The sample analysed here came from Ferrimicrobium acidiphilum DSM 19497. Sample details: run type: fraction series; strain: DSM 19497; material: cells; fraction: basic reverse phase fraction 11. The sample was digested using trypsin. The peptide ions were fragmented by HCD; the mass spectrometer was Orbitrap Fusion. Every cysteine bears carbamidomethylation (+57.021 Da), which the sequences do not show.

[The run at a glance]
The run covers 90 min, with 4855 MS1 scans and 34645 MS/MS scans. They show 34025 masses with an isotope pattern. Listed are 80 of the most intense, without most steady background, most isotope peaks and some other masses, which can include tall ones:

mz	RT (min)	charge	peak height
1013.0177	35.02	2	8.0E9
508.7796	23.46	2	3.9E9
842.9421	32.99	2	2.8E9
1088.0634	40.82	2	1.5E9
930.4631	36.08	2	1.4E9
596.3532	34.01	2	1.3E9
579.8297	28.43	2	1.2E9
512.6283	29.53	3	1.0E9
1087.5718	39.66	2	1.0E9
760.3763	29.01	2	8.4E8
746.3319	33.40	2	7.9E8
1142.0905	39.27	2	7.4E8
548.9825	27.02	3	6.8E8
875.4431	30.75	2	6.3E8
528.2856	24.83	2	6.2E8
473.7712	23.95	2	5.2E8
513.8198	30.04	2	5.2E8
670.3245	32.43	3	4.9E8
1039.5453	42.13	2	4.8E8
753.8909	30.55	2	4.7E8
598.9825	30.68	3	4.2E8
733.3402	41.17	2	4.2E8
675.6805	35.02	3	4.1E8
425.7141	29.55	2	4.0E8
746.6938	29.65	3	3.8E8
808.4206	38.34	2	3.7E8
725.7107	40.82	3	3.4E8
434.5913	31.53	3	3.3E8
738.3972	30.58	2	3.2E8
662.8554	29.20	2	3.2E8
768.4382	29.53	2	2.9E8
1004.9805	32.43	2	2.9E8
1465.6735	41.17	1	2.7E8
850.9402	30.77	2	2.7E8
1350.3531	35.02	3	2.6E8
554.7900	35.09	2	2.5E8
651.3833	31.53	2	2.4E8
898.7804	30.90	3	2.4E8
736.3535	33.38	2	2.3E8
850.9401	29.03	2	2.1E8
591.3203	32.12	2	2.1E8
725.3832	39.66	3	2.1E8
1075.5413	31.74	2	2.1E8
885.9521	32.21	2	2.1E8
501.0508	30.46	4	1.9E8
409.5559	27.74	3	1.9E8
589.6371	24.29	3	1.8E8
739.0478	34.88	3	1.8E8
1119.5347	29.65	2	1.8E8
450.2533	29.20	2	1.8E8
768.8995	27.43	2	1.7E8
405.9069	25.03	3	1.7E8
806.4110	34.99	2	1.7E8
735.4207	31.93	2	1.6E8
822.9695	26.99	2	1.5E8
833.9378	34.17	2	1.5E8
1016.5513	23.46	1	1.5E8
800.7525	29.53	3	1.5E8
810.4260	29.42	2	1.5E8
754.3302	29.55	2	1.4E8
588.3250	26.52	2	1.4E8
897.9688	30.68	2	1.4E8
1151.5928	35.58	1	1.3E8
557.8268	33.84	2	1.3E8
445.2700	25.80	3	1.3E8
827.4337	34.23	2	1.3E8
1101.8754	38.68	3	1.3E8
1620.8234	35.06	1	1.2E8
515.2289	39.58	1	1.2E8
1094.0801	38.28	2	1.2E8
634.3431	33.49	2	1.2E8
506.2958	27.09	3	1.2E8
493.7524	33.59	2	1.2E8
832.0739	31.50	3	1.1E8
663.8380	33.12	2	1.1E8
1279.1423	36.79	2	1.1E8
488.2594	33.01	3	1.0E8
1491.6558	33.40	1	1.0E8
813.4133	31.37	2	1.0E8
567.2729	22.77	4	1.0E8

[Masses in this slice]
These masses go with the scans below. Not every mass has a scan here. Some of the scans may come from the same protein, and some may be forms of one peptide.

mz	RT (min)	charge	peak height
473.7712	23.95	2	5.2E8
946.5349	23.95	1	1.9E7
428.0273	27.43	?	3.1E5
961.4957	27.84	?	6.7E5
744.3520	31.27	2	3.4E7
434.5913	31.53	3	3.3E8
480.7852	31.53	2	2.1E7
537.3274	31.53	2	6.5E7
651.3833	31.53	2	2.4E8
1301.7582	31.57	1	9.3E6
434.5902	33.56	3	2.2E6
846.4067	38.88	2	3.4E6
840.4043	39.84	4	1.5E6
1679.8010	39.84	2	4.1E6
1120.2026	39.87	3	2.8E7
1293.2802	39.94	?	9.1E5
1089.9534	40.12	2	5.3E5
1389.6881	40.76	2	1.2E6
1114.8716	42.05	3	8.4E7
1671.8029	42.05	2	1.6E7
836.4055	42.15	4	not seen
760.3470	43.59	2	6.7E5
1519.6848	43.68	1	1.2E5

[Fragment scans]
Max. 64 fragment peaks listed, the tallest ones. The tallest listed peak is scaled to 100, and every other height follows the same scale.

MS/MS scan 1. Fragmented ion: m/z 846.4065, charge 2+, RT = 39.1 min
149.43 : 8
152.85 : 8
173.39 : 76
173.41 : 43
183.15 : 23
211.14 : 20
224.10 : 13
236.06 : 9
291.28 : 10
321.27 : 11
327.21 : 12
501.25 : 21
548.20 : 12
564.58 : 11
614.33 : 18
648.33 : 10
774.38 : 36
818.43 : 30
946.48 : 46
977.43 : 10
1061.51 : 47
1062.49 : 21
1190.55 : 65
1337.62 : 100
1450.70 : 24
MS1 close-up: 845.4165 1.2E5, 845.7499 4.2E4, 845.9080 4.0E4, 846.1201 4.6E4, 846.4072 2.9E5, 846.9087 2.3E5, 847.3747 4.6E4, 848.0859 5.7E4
Peaks accounted for: 501.25 = y3 +YYR, 614.33 = y4 +L, 818.43 = y6 +GF, 946.48 = y7 +Q, 1061.51 = y8 +D, 1190.55 = y9 +E, 1337.62 = y10 +F, 1450.70 = y11 +L, 774.38 = y12^2+ +P, 224.10 = b3-H2O, 183.15 = int PL-CO, 211.14 = int PL
Best match: GSPLFEDQGFLYYR, probability 0.99
Protein: Putative ABC transporter-binding protein (FEAC_27220, A0A0D8FQH5)

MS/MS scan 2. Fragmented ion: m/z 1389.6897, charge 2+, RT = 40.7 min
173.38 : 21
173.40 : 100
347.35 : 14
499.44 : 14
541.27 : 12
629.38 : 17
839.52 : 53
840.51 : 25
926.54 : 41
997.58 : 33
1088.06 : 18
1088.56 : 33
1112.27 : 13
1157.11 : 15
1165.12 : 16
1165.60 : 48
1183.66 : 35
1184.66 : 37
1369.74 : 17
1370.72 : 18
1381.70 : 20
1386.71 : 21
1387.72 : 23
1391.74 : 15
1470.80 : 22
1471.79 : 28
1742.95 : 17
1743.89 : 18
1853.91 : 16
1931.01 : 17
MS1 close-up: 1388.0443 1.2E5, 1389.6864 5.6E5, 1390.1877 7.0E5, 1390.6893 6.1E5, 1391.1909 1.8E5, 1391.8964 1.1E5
Peaks accounted for: 629.38 = y6, 839.52 = y8 +PI, 926.54 = y9 +S, 997.58 = y10 +A, 1183.66 = y11 +W, 1369.74 = y12 +W, 1470.80 = y13 +T, 1165.12 = y23^2+, 1184.66 = y11 M+1
Best match: SSSTSPSGSATSGTITWWASPIAQVGVR, probability 0.90
Protein: Putative ABC transporter-binding protein (FEAC_27220, A0A0D8FQH5)

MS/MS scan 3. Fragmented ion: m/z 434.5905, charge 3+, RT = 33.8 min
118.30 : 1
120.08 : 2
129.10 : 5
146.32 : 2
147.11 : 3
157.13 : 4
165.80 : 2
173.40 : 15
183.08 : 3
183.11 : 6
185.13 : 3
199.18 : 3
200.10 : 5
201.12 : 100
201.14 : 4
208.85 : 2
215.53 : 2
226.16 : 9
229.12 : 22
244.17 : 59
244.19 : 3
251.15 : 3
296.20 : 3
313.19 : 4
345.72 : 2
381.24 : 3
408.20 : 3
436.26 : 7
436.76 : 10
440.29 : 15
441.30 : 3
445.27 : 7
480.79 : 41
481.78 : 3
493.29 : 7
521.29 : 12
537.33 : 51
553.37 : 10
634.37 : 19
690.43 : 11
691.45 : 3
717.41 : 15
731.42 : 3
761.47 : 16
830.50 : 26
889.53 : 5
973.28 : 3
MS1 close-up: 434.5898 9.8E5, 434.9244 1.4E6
Peaks accounted for: 147.11 = y1 +K, 244.17 = y2 +P, 440.29 = y4 +PV, 553.37 = y5 +L, 690.43 = y6 +H, 345.72 = y6^2+, 761.47 = y7 +A, 381.24 = y7^2+, 889.53 = y8 +Q, 445.27 = y8^2+, 480.79 = y9^2+ +A, 537.33 = y10^2+ +L, 229.12 = b2 +DL, 129.10 = y1-H2O, 226.16 = y2-H2O, 436.76 = y8-NH3^2+, 521.29 = b10-NH3^2+, 201.12 = a2, 157.13 = int LA-CO, 185.13 = int LA, 200.10 = int AQ, 251.15 = int HL, 313.19 = int LAQ, 408.20 = int AQAH
Best match: DLLAQAHLPVPK, probability 0.99
Protein: Putative ABC transporter-binding protein (FEAC_27220, A0A0D8FQH5)

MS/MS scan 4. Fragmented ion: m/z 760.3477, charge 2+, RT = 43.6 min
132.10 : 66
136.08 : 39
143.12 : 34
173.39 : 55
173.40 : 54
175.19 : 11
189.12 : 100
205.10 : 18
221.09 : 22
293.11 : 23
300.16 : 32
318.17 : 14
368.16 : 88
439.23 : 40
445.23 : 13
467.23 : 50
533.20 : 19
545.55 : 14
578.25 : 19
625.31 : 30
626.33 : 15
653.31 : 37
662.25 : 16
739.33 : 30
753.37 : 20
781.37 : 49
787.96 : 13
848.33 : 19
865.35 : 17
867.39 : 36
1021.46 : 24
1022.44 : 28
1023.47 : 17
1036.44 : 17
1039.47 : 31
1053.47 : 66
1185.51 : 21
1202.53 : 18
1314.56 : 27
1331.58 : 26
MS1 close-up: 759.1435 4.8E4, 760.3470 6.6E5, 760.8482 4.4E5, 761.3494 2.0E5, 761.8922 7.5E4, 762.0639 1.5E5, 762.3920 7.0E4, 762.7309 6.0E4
Peaks accounted for: 132.10 = y1 +L, 189.12 = y2 +G, 318.17 = y3 +E, 739.33 = y7, 867.39 = y8 +Q, 1053.47 = y9 +W, 221.09 = b2 +YG, 368.16 = b3 +F, 467.23 = b4 +V, 653.31 = b5 +W, 781.37 = b6 +Q, 1039.47 = b9 +GNS, 1202.53 = b10 +Y, 1331.58 = b11 +E, 300.16 = y3-H2O, 1036.44 = y9-NH3, 1021.46 = b9-H2O, 1022.44 = b9-NH3, 1185.51 = b10-NH3, 1314.56 = b11-NH3, 439.23 = a4, 753.37 = a6, 205.10 = int GF, 293.11 = int YE, 136.08 = imm. Y
Best match: YGFVWQGNSYEGL, probability 0.99
Protein: Putative ABC transporter-binding protein (FEAC_27220, A0A0D8FQH5)

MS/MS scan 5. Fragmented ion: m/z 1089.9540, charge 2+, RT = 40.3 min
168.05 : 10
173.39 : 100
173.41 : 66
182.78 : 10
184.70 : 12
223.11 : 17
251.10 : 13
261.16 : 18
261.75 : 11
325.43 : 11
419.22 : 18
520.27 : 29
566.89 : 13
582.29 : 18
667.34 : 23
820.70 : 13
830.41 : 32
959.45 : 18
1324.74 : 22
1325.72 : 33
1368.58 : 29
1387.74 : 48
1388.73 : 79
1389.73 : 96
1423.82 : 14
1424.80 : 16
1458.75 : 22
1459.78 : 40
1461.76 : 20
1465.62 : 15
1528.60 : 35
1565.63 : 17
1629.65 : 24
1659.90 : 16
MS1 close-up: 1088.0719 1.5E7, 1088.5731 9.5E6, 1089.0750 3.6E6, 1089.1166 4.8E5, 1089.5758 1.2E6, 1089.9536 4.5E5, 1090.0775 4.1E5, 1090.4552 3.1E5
Peaks accounted for: 261.16 = y3 +GGK, 419.22 = y5 +SA, 520.27 = y6 +T, 667.34 = y7 +F, 830.41 = y8 +Y, 959.45 = y9 +E, 1368.58 = y12 +DFM(ox), 1528.60 = y13 +C, 1629.65 = y14 +T, 251.10 = b2 +SY, 223.11 = a2
Best match: SYEGLTCDFM(ox)EYFTSAGGK, probability 0.99
Protein: Putative ABC transporter-binding protein (FEAC_27220, A0A0D8FQH5)

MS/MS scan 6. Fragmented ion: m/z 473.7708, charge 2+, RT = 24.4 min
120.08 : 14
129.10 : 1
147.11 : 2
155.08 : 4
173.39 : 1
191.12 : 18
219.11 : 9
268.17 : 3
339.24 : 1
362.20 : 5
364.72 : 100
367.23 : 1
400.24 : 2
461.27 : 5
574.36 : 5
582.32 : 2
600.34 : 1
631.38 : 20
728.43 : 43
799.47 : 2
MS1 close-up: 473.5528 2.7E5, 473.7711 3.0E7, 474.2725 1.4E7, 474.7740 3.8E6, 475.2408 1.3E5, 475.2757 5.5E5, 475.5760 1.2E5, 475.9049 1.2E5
Peaks accounted for: 147.11 = y1 +K, 362.20 = y4 +SGA, 461.27 = y5 +V, 574.36 = y6 +L, 631.38 = y7 +G, 728.43 = y8 +P, 364.72 = y8^2+, 799.47 = y9 +A, 400.24 = y9^2+, 219.11 = b2 +FA, 129.10 = y1-H2O, 191.12 = a2, 155.08 = int PG, 268.17 = int PGL, 367.23 = int PGLV, 120.08 = imm. F
Best match: FAPGLVSGAK, probability 0.99
Protein: Putative ABC transporter-binding protein (FEAC_27220, A0A0D8FQH5)

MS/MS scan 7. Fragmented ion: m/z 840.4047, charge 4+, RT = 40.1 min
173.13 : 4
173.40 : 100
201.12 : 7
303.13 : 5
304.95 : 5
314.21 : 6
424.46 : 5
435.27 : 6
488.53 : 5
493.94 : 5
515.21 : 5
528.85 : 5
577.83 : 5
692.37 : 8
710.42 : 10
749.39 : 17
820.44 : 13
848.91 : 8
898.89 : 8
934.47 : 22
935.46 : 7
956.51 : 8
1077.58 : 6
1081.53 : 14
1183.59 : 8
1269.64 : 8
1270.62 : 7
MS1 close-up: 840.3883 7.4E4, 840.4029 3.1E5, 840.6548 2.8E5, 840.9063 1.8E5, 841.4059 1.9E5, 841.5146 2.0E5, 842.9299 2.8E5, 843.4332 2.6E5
Peaks accounted for: 435.27 = y3 +FLR, 692.37 = y6 +DAA, 749.39 = y7 +G, 820.44 = y8 +A, 934.47 = y9 +N, 1081.53 = y10 +F, 1269.64 = y12 +ST, 848.91 = y16^2+, 201.12 = b2 +SL, 314.21 = b3 +I, 956.51 = b11, 173.13 = a2, 303.13 = int SGAS
Best match: SLITSGASPAAVTTM(ox)EEPQAMSTFNAGDAAFLR, probability 0.75; or SLITSGASPAAVTTMEEPQAM(ox)STFNAGDAAFLR, probability 0.15
Protein: Putative ABC transporter-binding protein (FEAC_27220, A0A0D8FQH5)

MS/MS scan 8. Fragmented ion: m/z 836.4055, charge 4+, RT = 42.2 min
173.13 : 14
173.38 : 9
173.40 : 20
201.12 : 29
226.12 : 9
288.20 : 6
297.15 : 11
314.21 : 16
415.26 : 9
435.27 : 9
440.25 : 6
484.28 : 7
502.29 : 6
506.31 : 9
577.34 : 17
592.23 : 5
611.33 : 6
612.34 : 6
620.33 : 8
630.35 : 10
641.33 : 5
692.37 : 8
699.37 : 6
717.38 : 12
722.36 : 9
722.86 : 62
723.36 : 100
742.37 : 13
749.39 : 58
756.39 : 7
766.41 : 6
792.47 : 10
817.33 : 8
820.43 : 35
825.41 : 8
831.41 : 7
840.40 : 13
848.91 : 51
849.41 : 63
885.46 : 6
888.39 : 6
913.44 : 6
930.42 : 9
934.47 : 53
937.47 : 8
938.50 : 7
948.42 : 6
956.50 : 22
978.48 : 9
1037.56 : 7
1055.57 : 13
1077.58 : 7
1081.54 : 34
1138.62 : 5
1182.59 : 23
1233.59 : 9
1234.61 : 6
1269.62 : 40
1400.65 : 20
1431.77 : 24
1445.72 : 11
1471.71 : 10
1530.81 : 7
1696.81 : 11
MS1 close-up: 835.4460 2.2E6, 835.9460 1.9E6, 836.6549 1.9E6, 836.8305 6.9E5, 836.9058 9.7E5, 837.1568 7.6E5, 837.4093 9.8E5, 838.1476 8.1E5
Peaks accounted for: 288.20 = y2 +LR, 435.27 = y3 +F, 506.31 = y4 +A, 577.34 = y5 +A, 692.37 = y6 +D, 749.39 = y7 +G, 820.43 = y8 +A, 934.47 = y9 +N, 1081.54 = y10 +F, 1182.59 = y11 +T, 1269.62 = y12 +S, 1400.65 = y13 +M, 1471.71 = y14 +A, 1696.81 = y16 +PQ, 848.91 = y16^2+, 913.44 = y17^2+ +E, 201.12 = b2 +SL, 314.21 = b3 +I, 415.26 = b4 +T, 502.29 = b5 +S, 630.35 = b7 +GA, 717.38 = b8 +S, 885.46 = b10 +PA, 956.50 = b11 +A, 1055.57 = b12 +V, 840.40 = y16-NH3^2+, 484.28 = b5-H2O, 612.34 = b7-H2O, 699.37 = b8-H2O, 938.50 = b11-H2O, 1037.56 = b12-H2O, 1138.62 = b13-H2O, 173.13 = a2, 226.12 = int PQ, 297.15 = int PQA, 440.25 = int PAAVT, 849.41 = y16^2+ M+1
Best match: SLITSGASPAAVTTMEEPQAMSTFNAGDAAFLR, probability 0.99
Protein: Putative ABC transporter-binding protein (FEAC_27220, A0A0D8FQH5)

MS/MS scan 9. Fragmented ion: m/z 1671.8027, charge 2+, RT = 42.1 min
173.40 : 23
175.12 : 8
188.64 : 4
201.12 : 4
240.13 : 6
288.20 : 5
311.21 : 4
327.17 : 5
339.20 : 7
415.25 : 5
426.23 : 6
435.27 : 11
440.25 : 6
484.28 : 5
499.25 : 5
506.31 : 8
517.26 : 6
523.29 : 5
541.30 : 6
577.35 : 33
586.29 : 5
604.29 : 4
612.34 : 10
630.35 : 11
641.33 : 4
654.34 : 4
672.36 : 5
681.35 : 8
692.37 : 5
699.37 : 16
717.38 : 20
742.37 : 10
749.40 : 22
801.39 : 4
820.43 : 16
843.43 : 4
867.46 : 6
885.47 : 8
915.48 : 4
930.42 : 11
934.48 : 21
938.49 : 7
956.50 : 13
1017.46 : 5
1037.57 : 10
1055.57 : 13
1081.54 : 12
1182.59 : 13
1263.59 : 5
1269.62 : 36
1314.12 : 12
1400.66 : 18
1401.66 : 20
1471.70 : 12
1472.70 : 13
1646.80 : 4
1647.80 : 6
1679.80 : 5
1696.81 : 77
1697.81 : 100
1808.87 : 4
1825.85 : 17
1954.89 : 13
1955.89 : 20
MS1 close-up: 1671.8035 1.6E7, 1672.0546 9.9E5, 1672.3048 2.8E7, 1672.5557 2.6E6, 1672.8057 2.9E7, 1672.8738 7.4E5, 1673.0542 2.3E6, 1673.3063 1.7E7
The same neutral mass as scan 8, at another charge and at about the same time. The peaks in common include scan 8's y8, y9, y10, y11, y12, y13, y14 and y16.
Peaks accounted for: 175.12 = y1 +R, 288.20 = y2 +L, 435.27 = y3 +F, 506.31 = y4 +A, 577.35 = y5 +A, 692.37 = y6 +D, 749.40 = y7 +G, 820.43 = y8 +A, 934.48 = y9 +N, 1081.54 = y10 +F, 1182.59 = y11 +T, 1269.62 = y12 +S, 1400.66 = y13 +M, 1471.70 = y14 +A, 1696.81 = y16 +PQ, 1825.85 = y17 +E, 1954.89 = y18 +E, 201.12 = b2 +SL, 415.25 = b4 +IT, 630.35 = b7 +SGA, 717.38 = b8 +S, 885.47 = b10 +PA, 956.50 = b11 +A, 1055.57 = b12 +V, 1646.80 = b17, 1679.80 = y16-NH3, 484.28 = b5-H2O, 541.30 = b6-H2O, 612.34 = b7-H2O, 699.37 = b8-H2O, 867.46 = b10-H2O, 938.49 = b11-H2O, 1037.57 = b12-H2O, 240.13 = int PAA, 327.17 = int ASPA, 339.20 = int PAAV, 440.25 = int PAAVT, 1401.66 = y13 M+1, 1472.70 = y14 M+1, 1647.80 = b17 M+1, 1697.81 = y16 M+1, 1955.89 = y18 M+1
Best match: SLITSGASPAAVTTMEEPQAMSTFNAGDAAFLR, probability 0.99
Protein: Putative ABC transporter-binding protein (FEAC_27220, A0A0D8FQH5)

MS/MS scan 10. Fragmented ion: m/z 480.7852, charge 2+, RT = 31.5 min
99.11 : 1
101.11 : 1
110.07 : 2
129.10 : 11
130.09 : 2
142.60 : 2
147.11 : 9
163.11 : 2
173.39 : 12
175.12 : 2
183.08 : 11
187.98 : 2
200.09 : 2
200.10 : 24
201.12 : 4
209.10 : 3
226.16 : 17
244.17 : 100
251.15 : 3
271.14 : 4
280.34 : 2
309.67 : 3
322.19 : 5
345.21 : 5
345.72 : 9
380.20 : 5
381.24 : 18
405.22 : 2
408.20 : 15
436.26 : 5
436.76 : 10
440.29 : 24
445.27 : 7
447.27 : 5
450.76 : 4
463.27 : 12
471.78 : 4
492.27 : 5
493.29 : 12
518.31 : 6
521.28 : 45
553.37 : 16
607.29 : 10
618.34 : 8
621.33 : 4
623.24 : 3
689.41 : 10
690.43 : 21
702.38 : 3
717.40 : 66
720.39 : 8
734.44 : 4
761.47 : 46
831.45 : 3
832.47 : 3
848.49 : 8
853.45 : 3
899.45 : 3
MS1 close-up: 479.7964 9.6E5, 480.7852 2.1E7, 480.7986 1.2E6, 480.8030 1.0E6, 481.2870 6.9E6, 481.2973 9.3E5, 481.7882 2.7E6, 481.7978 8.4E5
Compared with scan 3, the neutral mass is about 341.19 Da lighter. The peaks in common include scan 3's y2, y4, y5, y6, y6^2+, y7, y7^2+ and y8^2+.
Peaks accounted for: 147.11 = y1 +K, 244.17 = y2 +P, 440.29 = y4 +PV, 553.37 = y5 +L, 690.43 = y6 +H, 345.72 = y6^2+, 761.47 = y7 +A, 381.24 = y7^2+, 445.27 = y8^2+ +Q, 200.10 = b2 +AQ, 271.14 = b3 +A, 408.20 = b4 +H, 521.28 = b5 +L, 618.34 = b6 +P, 309.67 = b6^2+, 717.40 = b7 +V, 129.10 = y1-H2O, 130.09 = y1-NH3, 226.16 = y2-H2O, 436.76 = y8-NH3^2+, 183.08 = b2-NH3, 380.20 = a4, 493.29 = a5, 689.41 = a7, 471.78 = prec-H2O^2+, 209.10 = int AH, 251.15 = int HL, 322.19 = int AHL, 447.27 = int HLPV, 101.11 = imm. K, 110.07 = imm. H
Best match: AQAHLPVPK, probability 0.99
Protein: Putative ABC transporter-binding protein (FEAC_27220, A0A0D8FQH5)

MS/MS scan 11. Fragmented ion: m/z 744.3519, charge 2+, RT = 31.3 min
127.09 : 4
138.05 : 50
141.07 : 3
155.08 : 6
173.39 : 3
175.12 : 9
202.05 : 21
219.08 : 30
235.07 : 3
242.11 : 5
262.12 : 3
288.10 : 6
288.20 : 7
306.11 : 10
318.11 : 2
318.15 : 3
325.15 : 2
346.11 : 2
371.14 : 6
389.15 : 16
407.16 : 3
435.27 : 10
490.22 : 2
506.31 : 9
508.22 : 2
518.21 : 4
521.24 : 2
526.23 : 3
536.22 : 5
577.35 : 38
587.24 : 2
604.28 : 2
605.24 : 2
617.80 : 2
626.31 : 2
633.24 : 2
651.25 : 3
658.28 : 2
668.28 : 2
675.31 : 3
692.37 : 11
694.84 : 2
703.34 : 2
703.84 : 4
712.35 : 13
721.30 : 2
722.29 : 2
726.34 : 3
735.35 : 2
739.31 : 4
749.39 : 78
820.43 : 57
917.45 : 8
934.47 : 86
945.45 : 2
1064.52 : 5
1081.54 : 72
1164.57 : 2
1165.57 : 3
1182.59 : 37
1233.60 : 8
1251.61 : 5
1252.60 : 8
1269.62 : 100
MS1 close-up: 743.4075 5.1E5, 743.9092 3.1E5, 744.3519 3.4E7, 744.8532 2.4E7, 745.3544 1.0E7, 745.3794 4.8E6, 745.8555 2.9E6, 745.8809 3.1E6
Relative to scan 9, the neutral mass is about 1854.90 Da lighter. Recurring here: that scan's y5, y6, y7, y8, y9, y10, y11 and y12.
Peaks accounted for: 175.12 = y1 +R, 288.20 = y2 +L, 435.27 = y3 +F, 506.31 = y4 +A, 577.35 = y5 +A, 692.37 = y6 +D, 749.39 = y7 +G, 820.43 = y8 +A, 934.47 = y9 +N, 1081.54 = y10 +F, 1182.59 = y11 +T, 1269.62 = y12 +S, 219.08 = b2 +AM(ox), 306.11 = b3 +S, 407.16 = b4 +T, 668.28 = b6 +FN, 739.31 = b7 +A, 917.45 = y9-NH3, 1064.52 = y10-NH3, 1164.57 = y11-H2O, 1165.57 = y11-NH3, 1251.61 = y12-H2O, 1252.60 = y12-NH3, 626.31 = y12-H2O^2+, 155.08 = b2-CH4SO, 242.11 = b3-CH4SO, 288.10 = b3-H2O, 389.15 = b4-H2O, 536.22 = b5-H2O, 604.28 = b6-CH4SO, 651.25 = b6-NH3, 675.31 = b7-CH4SO, 721.30 = b7-H2O, 722.29 = b7-NH3, 712.35 = prec-CH4SO^2+, 735.35 = prec-H2O^2+, 235.07 = int M(ox)S, 262.12 = int FN
Best match: AM(ox)STFNAGDAAFLR, probability 0.99
Protein: Putative ABC transporter-binding protein (FEAC_27220, A0A0D8FQH5)

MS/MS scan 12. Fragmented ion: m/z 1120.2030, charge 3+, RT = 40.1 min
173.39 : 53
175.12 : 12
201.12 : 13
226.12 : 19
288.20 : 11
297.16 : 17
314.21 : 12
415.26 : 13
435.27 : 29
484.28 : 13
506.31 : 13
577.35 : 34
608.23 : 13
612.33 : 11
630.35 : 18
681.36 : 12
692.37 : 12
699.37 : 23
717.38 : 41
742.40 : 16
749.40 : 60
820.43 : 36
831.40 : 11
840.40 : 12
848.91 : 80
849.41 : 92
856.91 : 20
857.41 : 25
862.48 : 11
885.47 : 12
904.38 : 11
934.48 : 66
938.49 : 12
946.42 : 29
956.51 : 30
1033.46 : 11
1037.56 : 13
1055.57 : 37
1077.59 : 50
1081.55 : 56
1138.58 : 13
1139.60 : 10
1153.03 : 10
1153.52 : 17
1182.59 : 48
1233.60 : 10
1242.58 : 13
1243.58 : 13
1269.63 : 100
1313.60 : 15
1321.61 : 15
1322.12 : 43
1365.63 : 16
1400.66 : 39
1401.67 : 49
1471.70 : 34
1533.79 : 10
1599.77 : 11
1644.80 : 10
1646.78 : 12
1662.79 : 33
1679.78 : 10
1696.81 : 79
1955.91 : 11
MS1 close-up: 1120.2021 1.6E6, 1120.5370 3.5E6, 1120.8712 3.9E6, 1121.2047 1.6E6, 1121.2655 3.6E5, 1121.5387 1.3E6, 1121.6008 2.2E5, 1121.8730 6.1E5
Relative to scan 8, the neutral mass is about 15.99 Da heavier. Recurring here: that scan's y9, y10, y11, y12, y13, y14, y16 and y16^2+.
Peaks accounted for: 175.12 = y1 +R, 288.20 = y2 +L, 435.27 = y3 +F, 506.31 = y4 +A, 577.35 = y5 +A, 692.37 = y6 +D, 749.40 = y7 +G, 820.43 = y8 +A, 934.48 = y9 +N, 1081.55 = y10 +F, 1182.59 = y11 +T, 1269.63 = y12 +S, 1400.66 = y13 +M, 1471.70 = y14 +A, 1599.77 = y15 +Q, 1696.81 = y16 +P, 848.91 = y16^2+, 1321.61 = y25^2+, 201.12 = b2 +SL, 314.21 = b3 +I, 415.26 = b4 +T, 630.35 = b7 +SGA, 717.38 = b8 +S, 885.47 = b10 +PA, 956.51 = b11 +A, 1055.57 = b12 +V, 1662.79 = b17, 1679.78 = y16-NH3, 840.40 = y16-NH3^2+, 484.28 = b5-H2O, 612.33 = b7-H2O, 699.37 = b8-H2O, 938.49 = b11-H2O, 1037.56 = b12-H2O, 226.12 = int PQ, 297.16 = int PQA, 849.41 = y16^2+ M+1, 1401.67 = y13 M+1
Best match: SLITSGASPAAVTTM(ox)EEPQAMSTFNAGDAAFLR, probability 0.99
Protein: Putative ABC transporter-binding protein (FEAC_27220, A0A0D8FQH5)

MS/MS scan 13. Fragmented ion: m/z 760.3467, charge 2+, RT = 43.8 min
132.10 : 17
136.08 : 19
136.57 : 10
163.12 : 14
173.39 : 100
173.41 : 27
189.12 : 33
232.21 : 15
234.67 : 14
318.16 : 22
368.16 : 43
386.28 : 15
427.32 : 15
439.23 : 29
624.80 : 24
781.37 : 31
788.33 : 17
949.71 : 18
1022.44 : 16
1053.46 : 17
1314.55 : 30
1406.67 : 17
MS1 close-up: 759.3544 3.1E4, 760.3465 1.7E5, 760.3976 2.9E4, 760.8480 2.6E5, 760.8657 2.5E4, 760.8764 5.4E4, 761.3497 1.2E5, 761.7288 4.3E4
Same precursor as scan 4 and at about the same time. Recurring here: that scan's b3, b6, y1, y2, y3 and y9.
Peaks accounted for: 132.10 = y1 +L, 189.12 = y2 +G, 318.16 = y3 +E, 1053.46 = y9, 368.16 = b3 +YGF, 781.37 = b6 +VWQ, 1022.44 = b9-NH3, 1314.55 = b11-NH3, 136.08 = imm. Y
Best match: YGFVWQGNSYEGL, probability 0.99
Protein: Putative ABC transporter-binding protein (FEAC_27220, A0A0D8FQH5)

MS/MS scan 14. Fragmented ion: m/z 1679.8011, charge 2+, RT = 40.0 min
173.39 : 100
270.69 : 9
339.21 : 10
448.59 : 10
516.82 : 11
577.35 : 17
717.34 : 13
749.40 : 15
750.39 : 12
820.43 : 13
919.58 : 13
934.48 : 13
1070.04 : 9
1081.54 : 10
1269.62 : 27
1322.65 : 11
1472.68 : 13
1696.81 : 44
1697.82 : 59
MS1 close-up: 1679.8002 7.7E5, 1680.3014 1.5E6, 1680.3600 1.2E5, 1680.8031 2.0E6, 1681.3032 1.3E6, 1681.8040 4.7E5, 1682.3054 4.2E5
The same neutral mass as scan 12, at another charge and at about the same time. Recurring here: scan 12's y5, y7, y8, y9, y10, y12 and y16.
Peaks accounted for: 577.35 = y5, 749.40 = y7 +GD, 820.43 = y8 +A, 934.48 = y9 +N, 1081.54 = y10 +F, 1269.62 = y12 +ST, 1696.81 = y16, 1472.68 = y29^2+, 339.21 = int PAAV, 1697.82 = y16 M+1
Best match: SLITSGASPAAVTTM(ox)EEPQAMSTFNAGDAAFLR, probability 0.90
Protein: Putative ABC transporter-binding protein (FEAC_27220, A0A0D8FQH5)

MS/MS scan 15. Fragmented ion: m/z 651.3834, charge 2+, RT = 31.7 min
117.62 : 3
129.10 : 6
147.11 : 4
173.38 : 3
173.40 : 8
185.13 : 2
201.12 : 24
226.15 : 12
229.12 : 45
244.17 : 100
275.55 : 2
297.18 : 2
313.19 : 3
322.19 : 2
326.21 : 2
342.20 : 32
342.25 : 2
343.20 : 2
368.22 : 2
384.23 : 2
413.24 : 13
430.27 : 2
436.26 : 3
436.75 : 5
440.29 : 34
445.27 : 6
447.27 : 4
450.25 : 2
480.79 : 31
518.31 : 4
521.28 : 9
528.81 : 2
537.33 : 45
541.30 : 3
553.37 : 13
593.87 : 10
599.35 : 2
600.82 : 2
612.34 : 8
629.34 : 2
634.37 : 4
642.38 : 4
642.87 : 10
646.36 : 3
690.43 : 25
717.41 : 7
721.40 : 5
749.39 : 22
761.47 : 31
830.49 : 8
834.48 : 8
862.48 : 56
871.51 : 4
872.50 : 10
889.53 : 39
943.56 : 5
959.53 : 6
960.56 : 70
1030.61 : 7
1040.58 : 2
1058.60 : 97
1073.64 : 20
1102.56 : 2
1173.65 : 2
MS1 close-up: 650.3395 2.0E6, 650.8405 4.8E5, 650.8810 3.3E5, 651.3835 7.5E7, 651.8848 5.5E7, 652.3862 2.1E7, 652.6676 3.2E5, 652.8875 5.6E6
Same neutral mass as scan 3, in a different charge state, but 2 min earlier. The peaks in common include that scan's y4, y5, y6, y7, y8, y8^2+, y9^2+ and y10^2+.
Peaks accounted for: 147.11 = y1 +K, 244.17 = y2 +P, 440.29 = y4 +PV, 553.37 = y5 +L, 690.43 = y6 +H, 761.47 = y7 +A, 889.53 = y8 +Q, 445.27 = y8^2+, 960.56 = y9 +A, 480.79 = y9^2+, 1073.64 = y10 +L, 537.33 = y10^2+, 593.87 = y11^2+ +L, 229.12 = b2 +DL, 342.20 = b3 +L, 413.24 = b4 +A, 541.30 = b5 +Q, 612.34 = b6 +A, 749.39 = b7 +H, 862.48 = b8 +L, 959.53 = b9 +P, 1058.60 = b10 +V, 129.10 = y1-H2O, 226.15 = y2-H2O, 326.21 = y3-NH3, 872.50 = y8-NH3, 436.75 = y8-NH3^2+, 528.81 = y10-NH3^2+, 1040.58 = b10-H2O, 201.12 = a2, 721.40 = a7, 834.48 = a8, 1030.61 = a10, 642.38 = prec-H2O^2+, 642.87 = prec-NH3^2+, 185.13 = int LA, 313.19 = int LAQ, 322.19 = int AHL, 447.27 = int HLPV, 450.25 = int QAHL
Best match: DLLAQAHLPVPK, probability 0.99
Protein: Putative ABC transporter-binding protein (FEAC_27220, A0A0D8FQH5)

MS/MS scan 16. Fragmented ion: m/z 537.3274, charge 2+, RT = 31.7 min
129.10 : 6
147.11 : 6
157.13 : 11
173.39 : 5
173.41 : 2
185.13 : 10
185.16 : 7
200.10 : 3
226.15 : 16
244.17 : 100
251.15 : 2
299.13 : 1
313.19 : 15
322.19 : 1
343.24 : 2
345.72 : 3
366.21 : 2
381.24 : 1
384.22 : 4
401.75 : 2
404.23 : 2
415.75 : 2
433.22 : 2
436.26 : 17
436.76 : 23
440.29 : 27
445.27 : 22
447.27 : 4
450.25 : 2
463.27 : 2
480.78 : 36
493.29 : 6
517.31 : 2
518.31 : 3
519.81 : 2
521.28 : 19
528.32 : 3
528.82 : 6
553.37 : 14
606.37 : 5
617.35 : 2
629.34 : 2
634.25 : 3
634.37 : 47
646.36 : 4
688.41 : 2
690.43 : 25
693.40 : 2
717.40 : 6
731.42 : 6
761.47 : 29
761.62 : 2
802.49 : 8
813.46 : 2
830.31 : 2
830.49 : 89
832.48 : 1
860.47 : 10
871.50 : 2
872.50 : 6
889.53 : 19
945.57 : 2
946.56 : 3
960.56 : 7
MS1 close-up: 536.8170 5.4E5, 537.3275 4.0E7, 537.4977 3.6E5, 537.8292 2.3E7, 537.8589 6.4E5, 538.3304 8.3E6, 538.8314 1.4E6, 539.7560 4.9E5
Relative to scan 10, the neutral mass is about 113.08 Da heavier. The two peak together, so the shorter may have broken off the longer in the ion source. The peaks in common include scan 10's y2, y4, y5, y6, y6^2+, y7, y7^2+ and y8^2+. Moved by the same mass: scan 10's b2 to 313.19 (b3 here), b3 to 384.22 (b4 here), b4 to 521.28 (b5 here), b5 to 634.37 (b6 here), b6 to 731.42 (b7 here).
Peaks accounted for: 147.11 = y1 +K, 244.17 = y2 +P, 343.24 = y3 +V, 440.29 = y4 +P, 553.37 = y5 +L, 690.43 = y6 +H, 345.72 = y6^2+, 761.47 = y7 +A, 381.24 = y7^2+, 889.53 = y8 +Q, 445.27 = y8^2+, 960.56 = y9 +A, 480.78 = y9^2+, 185.13 = b2 +LA, 313.19 = b3 +Q, 384.22 = b4 +A, 521.28 = b5 +H, 634.37 = b6 +L, 731.42 = b7 +P, 366.21 = b7^2+, 830.49 = b8 +V, 415.75 = b8^2+, 129.10 = y1-H2O, 226.15 = y2-H2O, 872.50 = y8-NH3, 436.76 = y8-NH3^2+, 813.46 = b8-NH3, 157.13 = a2, 493.29 = a5, 606.37 = a6, 802.49 = a8, 528.32 = prec-H2O^2+, 528.82 = prec-NH3^2+, 200.10 = int AQ, 251.15 = int HL, 322.19 = int AHL, 447.27 = int HLPV, 450.25 = int QAHL
Best match: LAQAHLPVPK, probability 0.99
Protein: Putative ABC transporter-binding protein (FEAC_27220, A0A0D8FQH5)

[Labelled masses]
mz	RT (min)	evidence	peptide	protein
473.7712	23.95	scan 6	FAPGLVSGAK	Putative ABC transporter-binding protein (A0A0D8FQH5)
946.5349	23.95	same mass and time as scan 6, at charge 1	FAPGLVSGAK	Putative ABC transporter-binding protein (A0A0D8FQH5)
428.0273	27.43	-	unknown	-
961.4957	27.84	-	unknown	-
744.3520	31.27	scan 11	AM(ox)STFNAGDAAFLR	Putative ABC transporter-binding protein (A0A0D8FQH5)
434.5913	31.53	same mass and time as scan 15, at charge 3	DLLAQAHLPVPK	Putative ABC transporter-binding protein (A0A0D8FQH5)
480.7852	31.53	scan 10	AQAHLPVPK	Putative ABC transporter-binding protein (A0A0D8FQH5)
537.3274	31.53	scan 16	LAQAHLPVPK	Putative ABC transporter-binding protein (A0A0D8FQH5)
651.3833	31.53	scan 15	DLLAQAHLPVPK	Putative ABC transporter-binding protein (A0A0D8FQH5)
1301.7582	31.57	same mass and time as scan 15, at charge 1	DLLAQAHLPVPK	Putative ABC transporter-binding protein (A0A0D8FQH5)
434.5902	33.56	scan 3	DLLAQAHLPVPK	Putative ABC transporter-binding protein (A0A0D8FQH5)
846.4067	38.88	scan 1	GSPLFEDQGFLYYR	Putative ABC transporter-binding protein (A0A0D8FQH5)
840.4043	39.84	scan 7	SLITSGASPAAVTTM(ox)EEPQAMSTFNAGDAAFLR (site uncertain)	Putative ABC transporter-binding protein (A0A0D8FQH5)
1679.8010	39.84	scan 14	SLITSGASPAAVTTM(ox)EEPQAMSTFNAGDAAFLR	Putative ABC transporter-binding protein (A0A0D8FQH5)
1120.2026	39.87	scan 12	SLITSGASPAAVTTM(ox)EEPQAMSTFNAGDAAFLR	Putative ABC transporter-binding protein (A0A0D8FQH5)
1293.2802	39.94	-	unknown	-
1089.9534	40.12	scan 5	SYEGLTCDFM(ox)EYFTSAGGK	Putative ABC transporter-binding protein (A0A0D8FQH5)
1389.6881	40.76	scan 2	SSSTSPSGSATSGTITWWASPIAQVGVR	Putative ABC transporter-binding protein (A0A0D8FQH5)
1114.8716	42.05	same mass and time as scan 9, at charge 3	SLITSGASPAAVTTMEEPQAMSTFNAGDAAFLR	Putative ABC transporter-binding protein (A0A0D8FQH5)
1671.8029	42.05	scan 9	SLITSGASPAAVTTMEEPQAMSTFNAGDAAFLR	Putative ABC transporter-binding protein (A0A0D8FQH5)
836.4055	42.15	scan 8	SLITSGASPAAVTTMEEPQAMSTFNAGDAAFLR	Putative ABC transporter-binding protein (A0A0D8FQH5)
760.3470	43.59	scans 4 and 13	YGFVWQGNSYEGL	Putative ABC transporter-binding protein (A0A0D8FQH5)
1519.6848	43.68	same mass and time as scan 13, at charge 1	YGFVWQGNSYEGL	Putative ABC transporter-binding protein (A0A0D8FQH5)

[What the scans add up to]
- Scans 1, 2, 3, 4, 5, 6, 7, 8, 9, 10, 11, 12, 13, 14, 15 and 16: 10 peptides of Putative ABC transporter-binding protein (FEAC_27220, A0A0D8FQH5). These scans cover residues 38-65, 142-151, 158-171, 173-184, 204-230 and 255-287 of its 445 residues.